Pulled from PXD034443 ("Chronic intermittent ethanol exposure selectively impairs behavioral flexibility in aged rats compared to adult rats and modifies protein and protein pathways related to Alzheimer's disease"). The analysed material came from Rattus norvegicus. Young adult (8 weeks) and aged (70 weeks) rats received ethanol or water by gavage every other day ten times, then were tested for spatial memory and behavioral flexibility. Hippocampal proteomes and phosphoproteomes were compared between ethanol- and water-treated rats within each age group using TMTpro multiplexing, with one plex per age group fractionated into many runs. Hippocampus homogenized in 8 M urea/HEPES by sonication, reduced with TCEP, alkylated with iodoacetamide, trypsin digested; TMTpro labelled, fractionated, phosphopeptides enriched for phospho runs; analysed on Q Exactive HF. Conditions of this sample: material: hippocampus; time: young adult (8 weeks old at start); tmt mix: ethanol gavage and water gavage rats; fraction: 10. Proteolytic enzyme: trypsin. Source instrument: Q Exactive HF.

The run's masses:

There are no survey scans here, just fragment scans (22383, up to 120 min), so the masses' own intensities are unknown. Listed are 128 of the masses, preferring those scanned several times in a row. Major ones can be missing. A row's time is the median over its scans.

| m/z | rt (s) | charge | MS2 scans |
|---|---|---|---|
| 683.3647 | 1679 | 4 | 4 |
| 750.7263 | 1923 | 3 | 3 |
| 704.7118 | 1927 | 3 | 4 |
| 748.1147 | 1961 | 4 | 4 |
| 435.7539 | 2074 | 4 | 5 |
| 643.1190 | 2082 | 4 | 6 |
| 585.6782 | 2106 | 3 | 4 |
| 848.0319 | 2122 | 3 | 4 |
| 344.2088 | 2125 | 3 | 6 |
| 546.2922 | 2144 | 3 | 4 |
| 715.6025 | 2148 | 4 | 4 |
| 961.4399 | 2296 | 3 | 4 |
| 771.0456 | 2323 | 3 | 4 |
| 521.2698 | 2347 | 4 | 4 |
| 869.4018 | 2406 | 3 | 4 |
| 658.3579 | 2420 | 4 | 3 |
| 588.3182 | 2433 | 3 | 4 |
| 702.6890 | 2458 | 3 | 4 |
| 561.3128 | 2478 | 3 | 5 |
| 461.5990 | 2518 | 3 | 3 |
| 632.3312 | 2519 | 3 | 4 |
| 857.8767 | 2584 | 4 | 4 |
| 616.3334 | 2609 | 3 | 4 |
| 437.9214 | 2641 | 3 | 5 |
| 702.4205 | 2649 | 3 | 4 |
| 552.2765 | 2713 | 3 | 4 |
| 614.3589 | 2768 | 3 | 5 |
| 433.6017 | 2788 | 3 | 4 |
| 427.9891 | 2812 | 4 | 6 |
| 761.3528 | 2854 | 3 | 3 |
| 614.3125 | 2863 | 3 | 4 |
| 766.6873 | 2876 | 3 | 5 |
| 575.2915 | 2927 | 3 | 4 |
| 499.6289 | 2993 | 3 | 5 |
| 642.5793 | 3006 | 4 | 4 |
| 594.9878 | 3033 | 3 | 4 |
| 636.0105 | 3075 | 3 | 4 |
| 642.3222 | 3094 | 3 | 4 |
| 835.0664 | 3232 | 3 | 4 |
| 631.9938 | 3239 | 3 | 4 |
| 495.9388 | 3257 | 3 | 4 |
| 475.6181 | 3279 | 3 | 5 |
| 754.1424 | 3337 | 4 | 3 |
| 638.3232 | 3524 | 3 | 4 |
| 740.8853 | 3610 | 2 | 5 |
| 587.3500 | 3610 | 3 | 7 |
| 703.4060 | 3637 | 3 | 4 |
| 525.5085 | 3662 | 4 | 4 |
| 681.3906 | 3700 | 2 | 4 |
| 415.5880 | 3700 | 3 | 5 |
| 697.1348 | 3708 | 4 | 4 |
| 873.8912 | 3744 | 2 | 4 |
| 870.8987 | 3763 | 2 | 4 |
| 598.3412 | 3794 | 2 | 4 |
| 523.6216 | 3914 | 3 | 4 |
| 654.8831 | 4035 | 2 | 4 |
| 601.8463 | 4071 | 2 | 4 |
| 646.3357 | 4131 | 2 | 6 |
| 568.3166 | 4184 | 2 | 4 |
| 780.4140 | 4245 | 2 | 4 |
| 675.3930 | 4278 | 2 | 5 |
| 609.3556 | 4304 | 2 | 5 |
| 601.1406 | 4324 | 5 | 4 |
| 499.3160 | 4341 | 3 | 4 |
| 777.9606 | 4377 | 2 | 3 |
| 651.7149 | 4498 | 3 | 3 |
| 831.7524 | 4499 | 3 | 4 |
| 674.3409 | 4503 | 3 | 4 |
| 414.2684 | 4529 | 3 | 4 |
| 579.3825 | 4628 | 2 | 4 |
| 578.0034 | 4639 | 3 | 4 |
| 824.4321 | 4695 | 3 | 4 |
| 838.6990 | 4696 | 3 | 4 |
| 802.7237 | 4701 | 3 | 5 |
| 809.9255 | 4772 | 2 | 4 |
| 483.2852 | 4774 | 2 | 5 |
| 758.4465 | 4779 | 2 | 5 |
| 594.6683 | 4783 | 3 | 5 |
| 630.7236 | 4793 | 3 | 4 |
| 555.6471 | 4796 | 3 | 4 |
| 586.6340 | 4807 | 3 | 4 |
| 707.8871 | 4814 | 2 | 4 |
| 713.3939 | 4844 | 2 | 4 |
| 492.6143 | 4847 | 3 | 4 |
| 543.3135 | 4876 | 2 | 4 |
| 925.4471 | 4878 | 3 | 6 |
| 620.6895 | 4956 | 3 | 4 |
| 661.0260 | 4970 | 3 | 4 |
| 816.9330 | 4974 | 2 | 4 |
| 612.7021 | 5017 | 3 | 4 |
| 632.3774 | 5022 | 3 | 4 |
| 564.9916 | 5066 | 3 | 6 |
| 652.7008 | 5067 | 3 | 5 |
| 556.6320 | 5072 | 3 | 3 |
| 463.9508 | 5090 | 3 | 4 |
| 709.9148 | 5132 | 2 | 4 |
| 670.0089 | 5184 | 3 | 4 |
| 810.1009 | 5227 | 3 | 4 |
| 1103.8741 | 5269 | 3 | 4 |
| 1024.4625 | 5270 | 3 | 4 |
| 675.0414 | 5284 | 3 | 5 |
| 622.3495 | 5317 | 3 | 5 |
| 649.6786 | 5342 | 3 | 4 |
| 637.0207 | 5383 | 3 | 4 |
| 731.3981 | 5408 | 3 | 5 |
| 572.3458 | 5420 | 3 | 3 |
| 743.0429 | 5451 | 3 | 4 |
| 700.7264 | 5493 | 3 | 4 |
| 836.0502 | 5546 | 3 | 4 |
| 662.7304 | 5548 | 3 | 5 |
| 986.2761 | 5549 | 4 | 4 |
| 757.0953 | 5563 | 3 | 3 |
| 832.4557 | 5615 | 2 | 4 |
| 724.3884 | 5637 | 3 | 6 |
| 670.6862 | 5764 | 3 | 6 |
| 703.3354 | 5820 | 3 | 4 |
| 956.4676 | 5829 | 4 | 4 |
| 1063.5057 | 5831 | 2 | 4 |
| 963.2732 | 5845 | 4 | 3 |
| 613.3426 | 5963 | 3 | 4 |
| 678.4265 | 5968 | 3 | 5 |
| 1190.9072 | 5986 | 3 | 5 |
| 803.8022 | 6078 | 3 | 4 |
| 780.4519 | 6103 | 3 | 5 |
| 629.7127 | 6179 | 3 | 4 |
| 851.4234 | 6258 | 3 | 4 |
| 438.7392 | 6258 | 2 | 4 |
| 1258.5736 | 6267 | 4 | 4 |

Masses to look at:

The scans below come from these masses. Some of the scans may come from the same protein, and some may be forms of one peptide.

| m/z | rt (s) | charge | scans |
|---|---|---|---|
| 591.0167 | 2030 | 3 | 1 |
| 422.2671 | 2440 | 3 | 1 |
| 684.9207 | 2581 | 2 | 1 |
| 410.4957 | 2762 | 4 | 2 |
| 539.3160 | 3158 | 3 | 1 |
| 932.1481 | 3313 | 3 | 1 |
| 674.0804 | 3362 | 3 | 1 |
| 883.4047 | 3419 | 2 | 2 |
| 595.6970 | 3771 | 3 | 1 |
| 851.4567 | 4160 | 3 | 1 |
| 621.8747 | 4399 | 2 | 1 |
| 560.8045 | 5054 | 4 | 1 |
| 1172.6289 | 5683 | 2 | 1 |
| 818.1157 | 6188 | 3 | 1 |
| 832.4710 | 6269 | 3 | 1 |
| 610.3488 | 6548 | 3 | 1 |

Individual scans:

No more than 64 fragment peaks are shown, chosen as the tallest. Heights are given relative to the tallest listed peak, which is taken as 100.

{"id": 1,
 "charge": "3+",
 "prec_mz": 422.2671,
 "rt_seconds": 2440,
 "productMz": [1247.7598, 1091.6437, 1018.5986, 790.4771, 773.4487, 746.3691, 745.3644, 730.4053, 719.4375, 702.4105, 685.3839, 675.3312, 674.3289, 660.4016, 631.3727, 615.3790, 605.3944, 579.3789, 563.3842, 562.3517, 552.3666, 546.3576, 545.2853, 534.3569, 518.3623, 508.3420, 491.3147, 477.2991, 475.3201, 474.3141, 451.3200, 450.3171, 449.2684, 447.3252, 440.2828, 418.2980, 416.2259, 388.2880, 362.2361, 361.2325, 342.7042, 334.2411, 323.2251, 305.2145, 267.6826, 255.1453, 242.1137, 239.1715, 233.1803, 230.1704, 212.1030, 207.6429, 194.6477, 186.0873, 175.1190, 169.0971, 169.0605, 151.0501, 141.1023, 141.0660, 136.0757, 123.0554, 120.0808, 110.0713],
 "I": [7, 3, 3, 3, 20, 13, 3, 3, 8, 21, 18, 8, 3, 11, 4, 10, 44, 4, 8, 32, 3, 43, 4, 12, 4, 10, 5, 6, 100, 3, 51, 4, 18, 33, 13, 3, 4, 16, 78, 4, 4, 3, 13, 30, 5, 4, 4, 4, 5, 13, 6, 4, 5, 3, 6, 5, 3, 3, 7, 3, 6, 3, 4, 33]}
Identified fragments: 451.32 is y1 | 508.34 is y2 | 605.39 is y3 | 790.48 is y5 | 418.30 is b1 | 475.32 is b2 | 660.40 is b4 | 491.31 is y2-NH3 | 773.45 is y5-NH3 | 447.33 is a2 | 212.10 is GPG internal | 305.21 is cleaved tag
Peptide matches: {"(+304.21)-LGQGPGK(+304.21)": "95%"}
Source protein: Similar to Vanin-3 (Predicted) (Vnn3, A6JUN4)

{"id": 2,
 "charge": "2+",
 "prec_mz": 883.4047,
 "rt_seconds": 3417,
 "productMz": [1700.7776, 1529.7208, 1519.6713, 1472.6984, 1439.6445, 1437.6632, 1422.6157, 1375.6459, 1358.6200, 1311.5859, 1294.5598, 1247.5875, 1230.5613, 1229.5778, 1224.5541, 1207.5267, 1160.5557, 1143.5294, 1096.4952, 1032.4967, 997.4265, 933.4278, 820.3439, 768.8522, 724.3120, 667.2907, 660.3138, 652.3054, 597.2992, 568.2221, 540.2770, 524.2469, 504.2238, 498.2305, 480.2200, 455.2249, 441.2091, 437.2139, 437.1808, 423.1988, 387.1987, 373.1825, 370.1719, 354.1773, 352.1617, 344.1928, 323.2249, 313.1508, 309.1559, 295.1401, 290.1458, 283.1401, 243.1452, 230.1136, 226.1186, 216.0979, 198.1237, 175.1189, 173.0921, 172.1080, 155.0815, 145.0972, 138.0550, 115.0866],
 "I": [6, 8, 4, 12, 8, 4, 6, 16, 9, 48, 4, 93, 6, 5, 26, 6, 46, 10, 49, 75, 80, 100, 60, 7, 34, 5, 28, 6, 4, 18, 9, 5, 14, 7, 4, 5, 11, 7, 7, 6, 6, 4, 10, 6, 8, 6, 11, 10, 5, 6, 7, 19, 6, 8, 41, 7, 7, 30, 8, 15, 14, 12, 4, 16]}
Identified fragments: 175.12 is y1 | 290.15 is y2 | 437.18 is y3 | 568.22 is y4 | 667.29 is y5 | 724.31 is y6 | 997.43 is y8 | 1096.50 is y9 | 1224.55 is y10 | 1311.59 is y11 | 1439.64 is y12 | 768.85 is y13(2+) | 173.09 is b2 | 230.11 is b3 | 455.22 is b5 | 373.18 is y3-CH4SO | 504.22 is y4-CH4SO | 660.31 is y6-CH4SO | 820.34 is y7-CH4SO | 933.43 is y8-CH4SO | 1032.50 is y9-CH4SO | 1160.56 is y10-CH4SO | 1207.53 is y10-NH3 | 1247.59 is y11-CH4SO | 1294.56 is y11-NH3 | 1375.65 is y12-CH4SO | 1422.62 is y12-NH3 | 1472.70 is y13-CH4SO | 1519.67 is y13-NH3 | 1529.72 is y14-CH4SO | 155.08 is b2-H2O | 309.16 is b4-H2O | 437.21 is b5-H2O | 524.25 is b6-H2O | 652.31 is b7-H2O | 145.10 is a2 | 226.12 is AGP internal | 283.14 is GPQ internal | 295.14 is PQS-H2O internal | 313.15 is PQS internal | 354.18 is AGPQ internal | 370.17 is GPQS internal | 441.21 is PQSQ internal | 540.28 is PQSQV internal
Peptide matches: {"TAGPQSQVLC(+57.02)GVMM(+15.99)DR": "95%"}
Source protein: Alpha-adducin (Add1, Q63028)

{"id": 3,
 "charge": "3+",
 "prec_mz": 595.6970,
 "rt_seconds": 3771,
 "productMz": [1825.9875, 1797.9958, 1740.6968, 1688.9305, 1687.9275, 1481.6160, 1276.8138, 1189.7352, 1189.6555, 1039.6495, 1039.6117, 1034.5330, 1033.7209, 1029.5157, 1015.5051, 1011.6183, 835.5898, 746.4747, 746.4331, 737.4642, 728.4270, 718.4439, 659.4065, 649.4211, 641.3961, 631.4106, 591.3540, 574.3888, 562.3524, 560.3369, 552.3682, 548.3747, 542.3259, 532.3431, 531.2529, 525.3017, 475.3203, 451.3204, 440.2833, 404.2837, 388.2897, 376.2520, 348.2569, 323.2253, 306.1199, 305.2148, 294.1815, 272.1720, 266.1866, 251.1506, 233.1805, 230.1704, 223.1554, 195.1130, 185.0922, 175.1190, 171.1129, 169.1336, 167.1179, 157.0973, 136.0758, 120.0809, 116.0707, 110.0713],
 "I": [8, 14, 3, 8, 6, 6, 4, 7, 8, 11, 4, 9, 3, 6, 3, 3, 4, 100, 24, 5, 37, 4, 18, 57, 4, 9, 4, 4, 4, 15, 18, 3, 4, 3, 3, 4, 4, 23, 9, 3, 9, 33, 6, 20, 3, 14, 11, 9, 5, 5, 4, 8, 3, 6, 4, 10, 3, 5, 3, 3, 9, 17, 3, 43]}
Identified fragments: 451.32 is y1 | 552.37 is y2 | 649.42 is y3 | 746.47 is y4 | 1039.65 is y7 | 376.25 is b1 | 560.34 is b3 | 659.41 is b4 | 746.43 is b5 | 1039.61 is b8 | 631.41 is y3-H2O | 542.33 is b3-H2O | 641.40 is b4-H2O | 728.43 is b5-H2O | 348.26 is a1 | 532.34 is a3 | 718.44 is a5 | 1011.62 is a8 | 157.10 is PS-CO internal | 167.12 is PP-CO internal | 185.09 is PS internal | 195.11 is PP internal | 294.18 is PPV internal | 305.21 is cleaved tag
Peptide matches: {"(+304.21)-APSVSPPVPPTK(+304.21)": "99%"}
Source protein: WAS/WASL-interacting protein family member 3 (Wipf3, Q9Z0G8)

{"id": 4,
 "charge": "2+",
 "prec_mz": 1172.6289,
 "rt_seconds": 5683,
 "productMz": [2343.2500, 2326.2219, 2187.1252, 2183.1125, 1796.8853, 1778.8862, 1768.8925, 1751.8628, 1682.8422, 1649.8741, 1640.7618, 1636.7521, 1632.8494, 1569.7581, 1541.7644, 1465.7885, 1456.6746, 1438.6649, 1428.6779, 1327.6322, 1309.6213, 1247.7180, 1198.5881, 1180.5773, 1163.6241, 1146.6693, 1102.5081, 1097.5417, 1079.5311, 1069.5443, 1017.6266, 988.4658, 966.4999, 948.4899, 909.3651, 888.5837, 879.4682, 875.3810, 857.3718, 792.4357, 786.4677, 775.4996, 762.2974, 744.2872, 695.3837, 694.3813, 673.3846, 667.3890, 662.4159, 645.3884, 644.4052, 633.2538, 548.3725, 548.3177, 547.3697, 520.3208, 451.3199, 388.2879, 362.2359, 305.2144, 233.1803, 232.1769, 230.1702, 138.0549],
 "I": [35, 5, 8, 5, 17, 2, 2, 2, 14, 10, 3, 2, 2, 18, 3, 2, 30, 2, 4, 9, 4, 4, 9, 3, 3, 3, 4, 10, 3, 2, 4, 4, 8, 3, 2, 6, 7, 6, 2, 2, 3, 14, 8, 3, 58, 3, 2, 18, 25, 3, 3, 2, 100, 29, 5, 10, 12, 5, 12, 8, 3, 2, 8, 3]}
Identified fragments: 451.32 is y1 | 548.37 is y2 | 662.42 is y3 | 775.50 is y4 | 888.58 is y5 | 1017.63 is y6 | 1146.67 is y7 | 1247.72 is y8 | 1465.79 is y10 | 1649.87 is y12 | 362.24 is b1 | 548.32 is b2 | 695.38 is b3 | 792.44 is b4 | 879.47 is b5 | 966.50 is b6 | 1097.54 is b7 | 1198.59 is b8 | 1327.63 is b9 | 1456.67 is b10 | 1569.76 is b11 | 1682.84 is b12 | 1796.89 is b13 | 644.41 is y3-H2O | 645.39 is y3-NH3 | 1632.85 is y12-NH3 | 948.49 is b6-H2O | 1079.53 is b7-H2O | 1180.58 is b8-H2O | 1309.62 is b9-H2O | 1438.66 is b10-H2O | 1778.89 is b13-H2O | 520.32 is a2 | 667.39 is a3 | 1069.54 is a7 | 1428.68 is a10 | 1541.76 is a11 | 1768.89 is a13 | 1163.62 is p-H2O(2+) | 633.25 is PSSMTE internal | 305.21 is cleaved tag
Peptide matches: {"(+304.21)-GWFPSSMTEEILNPK(+304.21)": "99%"}
Source protein: Ephexin-1 (Ngef, Q5BKC9)

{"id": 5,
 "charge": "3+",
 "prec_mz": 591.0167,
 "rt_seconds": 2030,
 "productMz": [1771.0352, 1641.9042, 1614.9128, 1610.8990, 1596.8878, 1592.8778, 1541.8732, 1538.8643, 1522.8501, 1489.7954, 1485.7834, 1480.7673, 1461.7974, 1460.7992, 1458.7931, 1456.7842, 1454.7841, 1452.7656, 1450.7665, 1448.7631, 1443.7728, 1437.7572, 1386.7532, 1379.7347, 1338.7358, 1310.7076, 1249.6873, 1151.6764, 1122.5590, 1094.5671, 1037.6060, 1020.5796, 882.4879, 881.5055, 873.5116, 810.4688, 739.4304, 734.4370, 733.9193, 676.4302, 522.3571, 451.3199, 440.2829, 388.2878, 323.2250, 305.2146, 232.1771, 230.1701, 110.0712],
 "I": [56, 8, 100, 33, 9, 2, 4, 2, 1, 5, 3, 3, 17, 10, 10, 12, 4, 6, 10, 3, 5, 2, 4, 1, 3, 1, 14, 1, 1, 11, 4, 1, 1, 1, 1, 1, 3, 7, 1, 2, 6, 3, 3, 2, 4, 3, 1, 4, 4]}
Identified fragments: 451.32 is y1 | 522.36 is y2 | 734.44 is y4 | 739.43 is b4 | 810.47 is b5 | 881.51 is b6 | 1037.61 is b7 | 1249.69 is b9 | 873.51 is y5-NH3 | 1020.58 is b7-NH3 | 1771.04 is p | 305.21 is cleaved tag
Peptide matches: {"(+304.21)-SAIYAARPDAK(+304.21)": "90%"}
Source protein: Alpha-adducin (Add1, Q63028)

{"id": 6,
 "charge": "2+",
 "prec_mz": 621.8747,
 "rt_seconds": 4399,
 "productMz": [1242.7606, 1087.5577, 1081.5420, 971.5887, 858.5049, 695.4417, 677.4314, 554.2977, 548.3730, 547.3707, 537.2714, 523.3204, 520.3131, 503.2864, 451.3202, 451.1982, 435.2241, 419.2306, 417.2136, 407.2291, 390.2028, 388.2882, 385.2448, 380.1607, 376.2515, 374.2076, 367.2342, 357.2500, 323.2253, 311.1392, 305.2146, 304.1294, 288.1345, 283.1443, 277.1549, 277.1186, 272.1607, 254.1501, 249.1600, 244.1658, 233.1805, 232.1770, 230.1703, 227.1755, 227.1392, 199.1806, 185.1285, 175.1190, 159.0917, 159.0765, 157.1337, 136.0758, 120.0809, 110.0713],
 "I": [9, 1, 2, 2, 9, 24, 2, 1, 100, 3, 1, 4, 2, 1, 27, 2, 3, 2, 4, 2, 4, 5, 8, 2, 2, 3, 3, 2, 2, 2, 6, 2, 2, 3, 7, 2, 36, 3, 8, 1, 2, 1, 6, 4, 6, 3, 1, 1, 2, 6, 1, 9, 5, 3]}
Identified fragments: 451.32 is y1 | 548.37 is y2 | 695.44 is y3 | 858.50 is y4 | 971.59 is y5 | 159.08 is b2 | 272.16 is b3 | 385.24 is b4 | 677.43 is y3-H2O | 254.15 is b3-H2O | 367.23 is b4-H2O | 244.17 is a3 | 357.25 is a4 | 157.13 is AI-CO internal | 185.13 is AI internal | 199.18 is IL-CO internal | 227.18 is IL internal | 249.16 is LY-CO internal | 277.15 is LY internal | 283.14 is YF-CO internal | 311.14 is YF internal | 120.08 is imm. F | 136.08 is imm. Y | 305.21 is cleaved tag
Peptide matches: {"SAILYFPK(+304.21)": "99%"}
Source protein: Alpha-1-antiproteinase (Serpina1, P17475)

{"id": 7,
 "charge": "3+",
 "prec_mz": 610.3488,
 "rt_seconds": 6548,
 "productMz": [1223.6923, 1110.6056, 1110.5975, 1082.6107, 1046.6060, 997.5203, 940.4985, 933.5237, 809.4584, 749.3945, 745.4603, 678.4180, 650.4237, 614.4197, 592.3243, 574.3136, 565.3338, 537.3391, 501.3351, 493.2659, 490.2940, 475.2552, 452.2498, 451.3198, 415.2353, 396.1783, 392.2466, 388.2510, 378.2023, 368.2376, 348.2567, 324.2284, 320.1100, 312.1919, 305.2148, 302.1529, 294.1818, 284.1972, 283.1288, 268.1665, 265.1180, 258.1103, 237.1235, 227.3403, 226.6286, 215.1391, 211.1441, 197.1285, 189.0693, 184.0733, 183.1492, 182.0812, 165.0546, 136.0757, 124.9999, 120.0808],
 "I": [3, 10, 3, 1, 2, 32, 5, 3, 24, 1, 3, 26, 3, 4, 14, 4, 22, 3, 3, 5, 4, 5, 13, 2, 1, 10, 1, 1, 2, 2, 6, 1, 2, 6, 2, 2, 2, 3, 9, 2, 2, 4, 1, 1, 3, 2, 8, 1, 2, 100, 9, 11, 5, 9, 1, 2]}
Identified fragments: 182.08 is y1 | 283.13 is y2 | 493.27 is y4 | 452.25 is b1 | 565.33 is b2 | 678.42 is b3 | 809.46 is b4 | 940.50 is b5 | 997.52 is b6 | 1110.61 is b7 | 1223.69 is b8 | 265.12 is y2-H2O | 378.20 is y3-H2O | 475.26 is y4-H2O | 501.34 is b2-CH4SO | 614.42 is b3-CH4SO | 745.46 is b4-CH4SO | 933.52 is b6-CH4SO | 1046.61 is b7-CH4SO | 537.34 is a2 | 650.42 is a3 | 1082.61 is a7 | 183.15 is LP-CO internal | 189.07 is MG internal | 197.13 is LT-H2O internal | 211.14 is LP internal | 215.14 is LT internal | 284.20 is GLL internal | 294.18 is PLT-H2O internal | 302.15 is MGL internal | 312.19 is PLT internal | 320.11 is MMG internal | 324.23 is LLP internal | 415.24 is MGLL internal | 136.08 is imm. Y | 305.21 is cleaved tag
Peptide matches: {"(+304.21)-M(+15.99)LLMMGLLLPLTY": "99%"}
Source protein: Cytochrome c-1 (Cyc1, D3ZFQ8)

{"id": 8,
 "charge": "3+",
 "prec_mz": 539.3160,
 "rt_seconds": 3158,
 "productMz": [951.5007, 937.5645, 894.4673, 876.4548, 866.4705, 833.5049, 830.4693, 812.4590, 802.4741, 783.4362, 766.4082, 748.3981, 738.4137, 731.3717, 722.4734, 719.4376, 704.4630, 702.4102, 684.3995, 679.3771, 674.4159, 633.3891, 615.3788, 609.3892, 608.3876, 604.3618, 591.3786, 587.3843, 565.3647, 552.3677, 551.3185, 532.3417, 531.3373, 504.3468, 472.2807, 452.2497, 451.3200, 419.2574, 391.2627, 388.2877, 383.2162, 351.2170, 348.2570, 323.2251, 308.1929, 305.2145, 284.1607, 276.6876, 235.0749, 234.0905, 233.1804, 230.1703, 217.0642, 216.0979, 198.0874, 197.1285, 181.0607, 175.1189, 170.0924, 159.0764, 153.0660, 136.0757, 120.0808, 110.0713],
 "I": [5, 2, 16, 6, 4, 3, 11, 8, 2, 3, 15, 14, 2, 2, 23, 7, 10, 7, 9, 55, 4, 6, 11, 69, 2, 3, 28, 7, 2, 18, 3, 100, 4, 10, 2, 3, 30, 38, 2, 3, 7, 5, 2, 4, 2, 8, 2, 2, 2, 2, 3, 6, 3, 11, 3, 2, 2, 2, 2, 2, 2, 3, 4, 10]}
Identified fragments: 451.32 is y1 | 552.37 is y2 | 276.69 is y2(2+) | 609.39 is y3 | 722.47 is y4 | 937.56 is y6 | 419.26 is b1 | 532.34 is b2 | 679.38 is b3 | 766.41 is b4 | 894.47 is b5 | 591.38 is y3-H2O | 704.46 is y4-H2O | 833.50 is y5-NH3 | 615.38 is b3-CH4SO | 702.41 is b4-CH4SO | 748.40 is b4-H2O | 830.47 is b5-CH4SO | 876.45 is b5-H2O | 391.26 is a1 | 504.35 is a2 | 738.41 is a4 | 866.47 is a5 | 159.08 is GT internal | 198.09 is SQ-H2O internal | 216.10 is SQ internal | 217.06 is M(+15.99)S-H2O internal | 235.07 is M(+15.99)S internal | 305.21 is cleaved tag
Peptide matches: {"(+304.21)-NLM(+15.99)SQLGTK(+304.21)": "99%"}
Source protein: Syntaxin-12 (Stx12, G3V7P1)

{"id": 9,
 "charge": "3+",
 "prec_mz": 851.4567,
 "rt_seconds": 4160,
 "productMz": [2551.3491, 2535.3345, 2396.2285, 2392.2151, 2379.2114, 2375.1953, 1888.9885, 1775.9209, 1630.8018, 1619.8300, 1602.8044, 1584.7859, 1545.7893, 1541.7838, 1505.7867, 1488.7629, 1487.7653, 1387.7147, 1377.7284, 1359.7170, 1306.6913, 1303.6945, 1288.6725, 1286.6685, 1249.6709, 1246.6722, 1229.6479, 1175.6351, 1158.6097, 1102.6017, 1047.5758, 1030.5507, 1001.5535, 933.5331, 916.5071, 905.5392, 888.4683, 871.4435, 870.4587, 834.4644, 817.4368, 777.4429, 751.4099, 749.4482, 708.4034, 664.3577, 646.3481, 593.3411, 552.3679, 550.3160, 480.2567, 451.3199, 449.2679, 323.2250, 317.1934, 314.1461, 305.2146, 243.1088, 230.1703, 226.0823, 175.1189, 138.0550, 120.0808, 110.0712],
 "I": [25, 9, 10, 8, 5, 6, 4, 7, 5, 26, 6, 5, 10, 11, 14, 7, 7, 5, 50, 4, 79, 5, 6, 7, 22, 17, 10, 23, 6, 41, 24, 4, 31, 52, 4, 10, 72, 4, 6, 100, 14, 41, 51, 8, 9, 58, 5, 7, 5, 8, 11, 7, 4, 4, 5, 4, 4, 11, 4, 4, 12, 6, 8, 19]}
Identified fragments: 175.12 is y1 | 317.19 is y3 | 480.26 is y4 | 593.34 is y5 | 751.41 is y7 | 888.47 is y8 | 1001.55 is y9 | 1102.60 is y10 | 1249.67 is y11 | 1306.69 is y12 | 1377.73 is y13 | 1505.79 is y14 | 1619.83 is y15 | 1775.92 is y17 | 449.27 is b2 | 550.32 is b3 | 664.36 is b4 | 777.44 is b5 | 834.46 is b6 | 933.53 is b7 | 1047.58 is b8 | 1175.64 is b9 | 1246.67 is b10 | 1303.69 is b11 | 1888.99 is b16 | 870.46 is y8-H2O | 871.44 is y8-NH3 | 1288.67 is y12-H2O | 1359.72 is y13-H2O | 1487.77 is y14-H2O | 1488.76 is y14-NH3 | 1602.80 is y15-NH3 | 646.35 is b4-H2O | 817.44 is b6-NH3 | 916.51 is b7-NH3 | 1030.55 is b8-NH3 | 1158.61 is b9-NH3 | 1229.65 is b10-NH3 | 1286.67 is b11-NH3 | 749.45 is a5 | 905.54 is a7 | 243.11 is NQ internal | 314.15 is NQA internal | 110.07 is imm. H | 120.08 is imm. F | 305.21 is cleaved tag
Peptide matches: {"(+304.21)-GSTNLGVNQAGFTLHSAIYAAR": "99%"}
Source protein: Alpha-adducin (Add1, Q63028)

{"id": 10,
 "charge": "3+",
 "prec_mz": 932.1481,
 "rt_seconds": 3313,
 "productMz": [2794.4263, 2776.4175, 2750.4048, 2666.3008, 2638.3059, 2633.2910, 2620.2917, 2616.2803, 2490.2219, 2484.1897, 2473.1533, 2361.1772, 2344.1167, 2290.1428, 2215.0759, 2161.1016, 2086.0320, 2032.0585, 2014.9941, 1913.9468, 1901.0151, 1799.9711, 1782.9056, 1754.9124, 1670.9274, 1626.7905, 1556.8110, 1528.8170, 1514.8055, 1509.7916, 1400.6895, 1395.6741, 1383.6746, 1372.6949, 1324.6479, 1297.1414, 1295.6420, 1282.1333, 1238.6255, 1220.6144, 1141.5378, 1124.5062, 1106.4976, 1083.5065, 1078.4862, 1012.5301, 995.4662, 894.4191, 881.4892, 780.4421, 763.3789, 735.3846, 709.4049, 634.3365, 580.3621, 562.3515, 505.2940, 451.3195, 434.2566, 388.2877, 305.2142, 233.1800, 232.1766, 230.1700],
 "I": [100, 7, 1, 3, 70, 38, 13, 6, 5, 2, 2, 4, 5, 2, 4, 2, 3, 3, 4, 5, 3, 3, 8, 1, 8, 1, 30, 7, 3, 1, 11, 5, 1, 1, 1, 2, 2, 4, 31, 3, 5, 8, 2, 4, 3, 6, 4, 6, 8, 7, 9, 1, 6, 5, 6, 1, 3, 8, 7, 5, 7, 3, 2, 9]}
Identified fragments: 451.32 is y1 | 580.36 is y2 | 709.40 is y3 | 780.44 is y4 | 881.49 is y5 | 1012.53 is y6 | 1238.63 is y8 | 1670.93 is y9 | 1799.97 is y10 | 1901.02 is y11 | 2032.06 is y12 | 2161.10 is y13 | 2290.14 is y14 | 2361.18 is y15 | 434.26 is b1 | 505.29 is b2 | 634.34 is b3 | 763.38 is b4 | 894.42 is b5 | 995.47 is b6 | 1124.51 is b7 | 1556.81 is b8 | 1782.91 is b10 | 1913.95 is b11 | 2014.99 is b12 | 2086.03 is b13 | 2215.08 is b14 | 2344.12 is b15 | 562.35 is y2-H2O | 1220.61 is y8-H2O | 1106.50 is b7-H2O | 735.38 is a4 | 1528.82 is a8 | 1754.91 is a10 | 2794.43 is p | 305.21 is cleaved tag
Peptide matches: {"(+304.21)-EAEEMTEK(+304.21)PEMTAEEK(+304.21)": "99%"}
Source protein: Cilia- and flagella-associated protein 36 (Cfap36, Q4V8E4)

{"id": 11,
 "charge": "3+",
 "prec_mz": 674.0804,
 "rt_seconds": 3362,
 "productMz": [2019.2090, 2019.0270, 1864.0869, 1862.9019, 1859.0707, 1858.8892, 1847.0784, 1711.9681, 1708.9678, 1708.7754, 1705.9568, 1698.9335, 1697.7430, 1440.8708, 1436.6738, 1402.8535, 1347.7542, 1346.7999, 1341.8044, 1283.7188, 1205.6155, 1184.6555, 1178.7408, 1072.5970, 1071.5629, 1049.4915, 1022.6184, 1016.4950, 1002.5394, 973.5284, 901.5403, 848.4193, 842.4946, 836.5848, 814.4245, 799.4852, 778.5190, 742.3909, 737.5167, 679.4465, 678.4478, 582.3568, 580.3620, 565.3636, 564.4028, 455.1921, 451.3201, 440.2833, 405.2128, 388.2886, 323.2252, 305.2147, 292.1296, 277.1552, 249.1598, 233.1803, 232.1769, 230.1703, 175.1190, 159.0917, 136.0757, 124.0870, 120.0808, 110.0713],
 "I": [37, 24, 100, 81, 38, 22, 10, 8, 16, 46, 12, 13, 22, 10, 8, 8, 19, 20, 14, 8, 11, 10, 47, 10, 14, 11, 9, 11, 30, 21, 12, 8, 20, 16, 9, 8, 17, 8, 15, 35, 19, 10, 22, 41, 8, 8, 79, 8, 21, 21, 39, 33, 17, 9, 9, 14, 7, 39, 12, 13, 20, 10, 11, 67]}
Identified fragments: 451.32 is y1 | 580.36 is y2 | 842.49 is y4 | 1071.56 is y6 | 1184.66 is y7 | 1283.72 is y8 | 737.52 is b1 | 836.58 is b2 | 1178.74 is b5 | 1341.80 is b6 | 1440.87 is b7 | 136.08 is imm. Y | 305.21 is cleaved tag
Peptide matches: {"(+304.21)-K(+304.21)VINDYVEK(+304.21)": "99%"}
Source protein: Alpha-1-antiproteinase (Serpina1, P17475)

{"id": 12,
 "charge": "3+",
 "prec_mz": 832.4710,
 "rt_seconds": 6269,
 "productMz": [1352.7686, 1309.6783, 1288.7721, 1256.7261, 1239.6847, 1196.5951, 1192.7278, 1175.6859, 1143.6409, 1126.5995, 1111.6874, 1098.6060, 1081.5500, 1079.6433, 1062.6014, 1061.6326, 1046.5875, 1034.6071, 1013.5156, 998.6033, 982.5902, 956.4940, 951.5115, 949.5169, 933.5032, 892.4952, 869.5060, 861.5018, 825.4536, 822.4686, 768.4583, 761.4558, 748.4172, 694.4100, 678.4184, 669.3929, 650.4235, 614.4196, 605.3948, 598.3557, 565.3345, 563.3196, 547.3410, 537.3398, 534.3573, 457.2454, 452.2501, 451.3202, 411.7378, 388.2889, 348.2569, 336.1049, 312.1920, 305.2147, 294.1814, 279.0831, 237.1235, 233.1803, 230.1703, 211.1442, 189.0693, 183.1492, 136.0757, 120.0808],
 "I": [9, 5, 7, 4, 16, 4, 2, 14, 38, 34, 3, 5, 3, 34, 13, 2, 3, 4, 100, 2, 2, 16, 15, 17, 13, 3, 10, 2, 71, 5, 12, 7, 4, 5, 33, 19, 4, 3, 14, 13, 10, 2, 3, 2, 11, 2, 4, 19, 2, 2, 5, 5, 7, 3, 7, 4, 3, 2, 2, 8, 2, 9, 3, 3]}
Identified fragments: 451.32 is y1 | 598.36 is y2 | 669.39 is y3 | 933.50 is y5 | 1046.59 is y6 | 1143.64 is y7 | 1256.73 is y8 | 694.41 is b3 | 825.45 is b4 | 956.49 is b5 | 1013.52 is b6 | 1126.60 is b7 | 1239.68 is b8 | 1352.77 is b9 | 534.36 is y2-CH4SO | 605.39 is y3-CH4SO | 768.46 is y4-CH4SO | 869.51 is y5-CH4SO | 982.59 is y6-CH4SO | 1079.64 is y7-CH4SO | 1192.73 is y8-CH4SO | 761.46 is y11-H2O(2+) | 892.50 is y13-H2O(2+) | 563.32 is b2-H2O | 1098.61 is a7 | 183.15 is LP-CO internal | 189.07 is MG internal | 211.14 is LP internal | 294.18 is PLT-H2O internal | 312.19 is PLT internal | 136.08 is imm. Y | 305.21 is cleaved tag
Peptide matches: {"(+304.21)-M(+31.99)LLMMGLLLPLTYAM(+15.99)K(+304.21)": "90%"}
Source protein: Cytochrome c-1 (Cyc1, D3ZFQ8)

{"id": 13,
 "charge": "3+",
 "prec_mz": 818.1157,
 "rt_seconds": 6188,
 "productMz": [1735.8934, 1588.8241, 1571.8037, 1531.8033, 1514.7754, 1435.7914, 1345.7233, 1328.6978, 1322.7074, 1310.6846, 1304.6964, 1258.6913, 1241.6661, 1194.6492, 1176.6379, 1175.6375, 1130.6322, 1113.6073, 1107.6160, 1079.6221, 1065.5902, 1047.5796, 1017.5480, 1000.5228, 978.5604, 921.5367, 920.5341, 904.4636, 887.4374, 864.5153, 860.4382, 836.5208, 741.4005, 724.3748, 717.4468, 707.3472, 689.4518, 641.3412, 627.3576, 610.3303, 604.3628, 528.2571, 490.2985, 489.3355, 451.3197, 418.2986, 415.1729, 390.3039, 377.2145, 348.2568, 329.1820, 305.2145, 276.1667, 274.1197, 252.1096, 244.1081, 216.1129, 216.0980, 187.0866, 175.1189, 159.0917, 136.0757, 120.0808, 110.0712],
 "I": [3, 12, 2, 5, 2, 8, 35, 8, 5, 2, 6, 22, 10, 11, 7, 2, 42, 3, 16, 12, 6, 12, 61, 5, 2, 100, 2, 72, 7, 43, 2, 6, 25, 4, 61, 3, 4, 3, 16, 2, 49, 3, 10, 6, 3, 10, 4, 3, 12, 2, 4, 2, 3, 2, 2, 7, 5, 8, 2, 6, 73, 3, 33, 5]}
Identified fragments: 175.12 is y1 | 276.17 is y2 | 377.21 is y3 | 490.30 is y4 | 627.36 is y5 | 741.40 is y6 | 904.46 is y7 | 1017.55 is y8 | 1130.63 is y9 | 1258.69 is y10 | 1345.72 is y11 | 1531.80 is y12 | 1588.82 is y13 | 1735.89 is y14 | 418.30 is b1 | 489.34 is b2 | 604.36 is b3 | 717.45 is b4 | 864.52 is b5 | 921.54 is b6 | 1107.62 is b7 | 1194.65 is b8 | 1322.71 is b9 | 1435.79 is b10 | 610.33 is y5-NH3 | 724.37 is y6-NH3 | 887.44 is y7-NH3 | 1000.52 is y8-NH3 | 1113.61 is y9-NH3 | 1241.67 is y10-NH3 | 1328.70 is y11-NH3 | 1514.78 is y12-NH3 | 1571.80 is y13-NH3 | 1176.64 is b8-H2O | 1304.70 is b9-H2O | 390.30 is a1 | 689.45 is a4 | 836.52 is a5 | 1079.62 is a7 | 216.10 is SQ internal | 216.11 is GW-CO internal | 244.11 is GW internal | 252.11 is NH internal | 274.12 is WS internal | 329.18 is SQL internal | 415.17 is YNH internal | 528.26 is IYNH internal | 110.07 is imm. H | 120.08 is imm. F | 136.08 is imm. Y | 159.09 is imm. W | 305.21 is cleaved tag
Peptide matches: {"(+304.21)-LADLFGWSQLIYNHITTR": "99%"}
Source protein: Alpha-adducin (Add1, Q63028)

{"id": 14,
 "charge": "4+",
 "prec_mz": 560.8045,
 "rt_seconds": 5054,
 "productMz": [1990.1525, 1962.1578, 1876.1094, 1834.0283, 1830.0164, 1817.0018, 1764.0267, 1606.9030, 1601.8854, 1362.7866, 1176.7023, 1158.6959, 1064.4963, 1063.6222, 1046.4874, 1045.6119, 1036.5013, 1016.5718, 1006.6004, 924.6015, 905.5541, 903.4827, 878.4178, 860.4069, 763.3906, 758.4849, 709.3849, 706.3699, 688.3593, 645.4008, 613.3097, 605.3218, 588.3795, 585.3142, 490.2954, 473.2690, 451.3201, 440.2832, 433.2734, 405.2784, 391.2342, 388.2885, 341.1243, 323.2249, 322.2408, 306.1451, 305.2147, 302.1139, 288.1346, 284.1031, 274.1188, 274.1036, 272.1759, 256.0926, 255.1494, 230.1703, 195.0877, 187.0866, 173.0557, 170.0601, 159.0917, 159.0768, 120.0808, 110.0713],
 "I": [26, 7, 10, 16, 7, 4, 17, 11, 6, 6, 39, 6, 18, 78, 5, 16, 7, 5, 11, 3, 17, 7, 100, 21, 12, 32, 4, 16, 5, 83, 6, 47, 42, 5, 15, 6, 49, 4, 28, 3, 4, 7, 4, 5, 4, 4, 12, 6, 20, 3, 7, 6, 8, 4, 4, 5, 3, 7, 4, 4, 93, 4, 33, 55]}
Identified fragments: 451.32 is y1 | 588.38 is y2 | 645.40 is y3 | 758.48 is y4 | 905.55 is y5 | 1006.60 is y6 | 1063.62 is y7 | 1176.70 is y8 | 1362.79 is y9 | 433.27 is b1 | 490.30 is b2 | 605.32 is b3 | 706.37 is b4 | 763.39 is b5 | 878.42 is b6 | 1064.50 is b7 | 1045.61 is y7-H2O | 1158.70 is y8-H2O | 473.27 is b2-NH3 | 688.36 is b4-H2O | 860.41 is b6-H2O | 1046.49 is b7-H2O | 405.28 is a1 | 1036.50 is a7 | 159.08 is TG internal | 173.06 is GD internal | 195.09 is GH internal | 256.09 is GDT-H2O internal | 274.10 is GDT internal | 274.12 is DW-CO internal | 288.13 is GTF-H2O internal | 302.11 is DW internal | 306.15 is GTF internal | 110.07 is imm. H | 120.08 is imm. F | 159.09 is imm. W | 305.21 is cleaved tag
Peptide matches: {"(+304.21)-QGDTGDWIGTFLGHK(+304.21)": "99%"}
Source protein: Serine-threonine kinase receptor-associated protein (Strap, Q5XIG8)

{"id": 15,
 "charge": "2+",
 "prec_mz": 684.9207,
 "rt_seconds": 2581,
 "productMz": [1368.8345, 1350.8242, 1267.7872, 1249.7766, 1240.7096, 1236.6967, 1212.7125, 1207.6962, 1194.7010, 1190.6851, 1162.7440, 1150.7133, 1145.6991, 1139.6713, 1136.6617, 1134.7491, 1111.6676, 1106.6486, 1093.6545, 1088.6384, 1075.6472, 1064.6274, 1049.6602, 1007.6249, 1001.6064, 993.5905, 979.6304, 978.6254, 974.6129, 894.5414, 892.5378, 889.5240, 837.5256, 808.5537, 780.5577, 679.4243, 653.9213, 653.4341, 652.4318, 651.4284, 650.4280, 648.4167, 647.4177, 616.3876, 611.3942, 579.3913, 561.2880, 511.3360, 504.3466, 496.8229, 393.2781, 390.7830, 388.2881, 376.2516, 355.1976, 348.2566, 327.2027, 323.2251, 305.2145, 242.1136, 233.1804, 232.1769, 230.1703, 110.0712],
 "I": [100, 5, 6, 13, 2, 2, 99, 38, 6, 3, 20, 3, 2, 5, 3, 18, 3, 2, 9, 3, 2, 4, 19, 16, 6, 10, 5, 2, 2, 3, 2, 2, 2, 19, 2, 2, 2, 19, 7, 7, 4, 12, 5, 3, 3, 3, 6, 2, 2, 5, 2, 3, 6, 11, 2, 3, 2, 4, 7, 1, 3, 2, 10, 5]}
Identified fragments: 561.29 is y6 | 993.59 is y7 | 376.25 is b1 | 808.55 is b2 | 496.82 is b4(2+) | 1049.66 is b5 | 1162.74 is b6 | 1249.78 is b7 | 616.39 is b7-H2O(2+) | 348.26 is a1 | 780.56 is a2 | 1134.75 is a6 | 1368.83 is p | 305.21 is cleaved tag
Peptide matches: {"(+304.21)-AK(+304.21)PSGIST": "99%"}
Source protein: IQ motif and Sec7 domain ArfGEF 1 (Iqsec1, A0ABK0M7V6)

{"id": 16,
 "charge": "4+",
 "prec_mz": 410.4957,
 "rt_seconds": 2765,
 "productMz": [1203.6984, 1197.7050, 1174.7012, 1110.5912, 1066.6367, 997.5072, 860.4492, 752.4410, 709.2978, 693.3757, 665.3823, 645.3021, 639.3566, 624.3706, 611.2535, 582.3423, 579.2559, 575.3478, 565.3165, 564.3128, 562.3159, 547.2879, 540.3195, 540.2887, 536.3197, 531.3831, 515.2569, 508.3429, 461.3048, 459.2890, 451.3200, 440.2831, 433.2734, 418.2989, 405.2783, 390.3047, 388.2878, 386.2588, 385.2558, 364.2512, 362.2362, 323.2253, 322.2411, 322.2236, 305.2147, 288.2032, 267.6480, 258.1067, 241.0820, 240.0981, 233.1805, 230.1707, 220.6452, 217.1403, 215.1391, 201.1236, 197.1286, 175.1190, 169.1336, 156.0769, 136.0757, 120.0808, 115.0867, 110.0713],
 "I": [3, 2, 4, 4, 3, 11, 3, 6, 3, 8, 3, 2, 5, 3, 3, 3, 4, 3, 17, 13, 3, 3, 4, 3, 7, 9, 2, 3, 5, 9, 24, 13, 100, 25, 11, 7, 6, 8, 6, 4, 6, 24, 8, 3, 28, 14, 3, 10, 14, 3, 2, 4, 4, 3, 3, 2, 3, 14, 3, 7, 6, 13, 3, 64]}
Identified fragments: -
Peptide matches: unknown

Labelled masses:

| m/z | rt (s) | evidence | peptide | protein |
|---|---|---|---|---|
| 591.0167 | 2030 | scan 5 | (+304.21)-SAIYAARPDAK(+304.21) | Add1 |
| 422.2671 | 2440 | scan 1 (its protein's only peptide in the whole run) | (+304.21)-LGQGPGK(+304.21) | Vnn3 (rests on one peptide) |
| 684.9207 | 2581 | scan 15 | (+304.21)-AK(+304.21)PSGIST | Iqsec1 |
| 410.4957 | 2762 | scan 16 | no label | - |
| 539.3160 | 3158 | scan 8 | (+304.21)-NLM(+15.99)SQLGTK(+304.21) | Stx12 |
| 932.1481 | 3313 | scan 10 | (+304.21)-EAEEMTEK(+304.21)PEMTAEEK(+304.21) | Cfap36 |
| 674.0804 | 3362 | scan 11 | (+304.21)-K(+304.21)VINDYVEK(+304.21) | Serpina1 |
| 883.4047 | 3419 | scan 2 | TAGPQSQVLC(+57.02)GVMM(+15.99)DR | Add1 |
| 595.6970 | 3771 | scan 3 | (+304.21)-APSVSPPVPPTK(+304.21) | Wipf3 |
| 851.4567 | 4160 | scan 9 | (+304.21)-GSTNLGVNQAGFTLHSAIYAAR | Add1 |
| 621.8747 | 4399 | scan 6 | SAILYFPK(+304.21) | Serpina1 |
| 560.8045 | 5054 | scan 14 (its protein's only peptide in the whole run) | (+304.21)-QGDTGDWIGTFLGHK(+304.21) | Strap (rests on one peptide) |
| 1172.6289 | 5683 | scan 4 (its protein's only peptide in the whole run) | (+304.21)-GWFPSSMTEEILNPK(+304.21) | Ngef (rests on one peptide) |
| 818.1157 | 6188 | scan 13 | (+304.21)-LADLFGWSQLIYNHITTR | Add1 |
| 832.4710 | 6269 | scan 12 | (+304.21)-M(+31.99)LLMMGLLLPLTYAM(+15.99)K(+304.21) | Cyc1 |
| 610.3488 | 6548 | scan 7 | (+304.21)-M(+15.99)LLMMGLLLPLTY | Cyc1 |

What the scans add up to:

- Scans 2, 5, 9 and 13: 4 peptides of Alpha-adducin (Add1, Q63028). These scans cover residues 155-172, 210-235 and 516-531 of its 735 residues.
- Scans 6 and 11: 2 peptides of Alpha-1-antiproteinase (Serpina1, P17475). These scans cover residues 173-181 and 301-308 of its 411 residues.
- Scans 7 and 12: 2 peptides of Cytochrome c-1 (Cyc1, D3ZFQ8). These scans cover residues 293-308 of its 326 residues.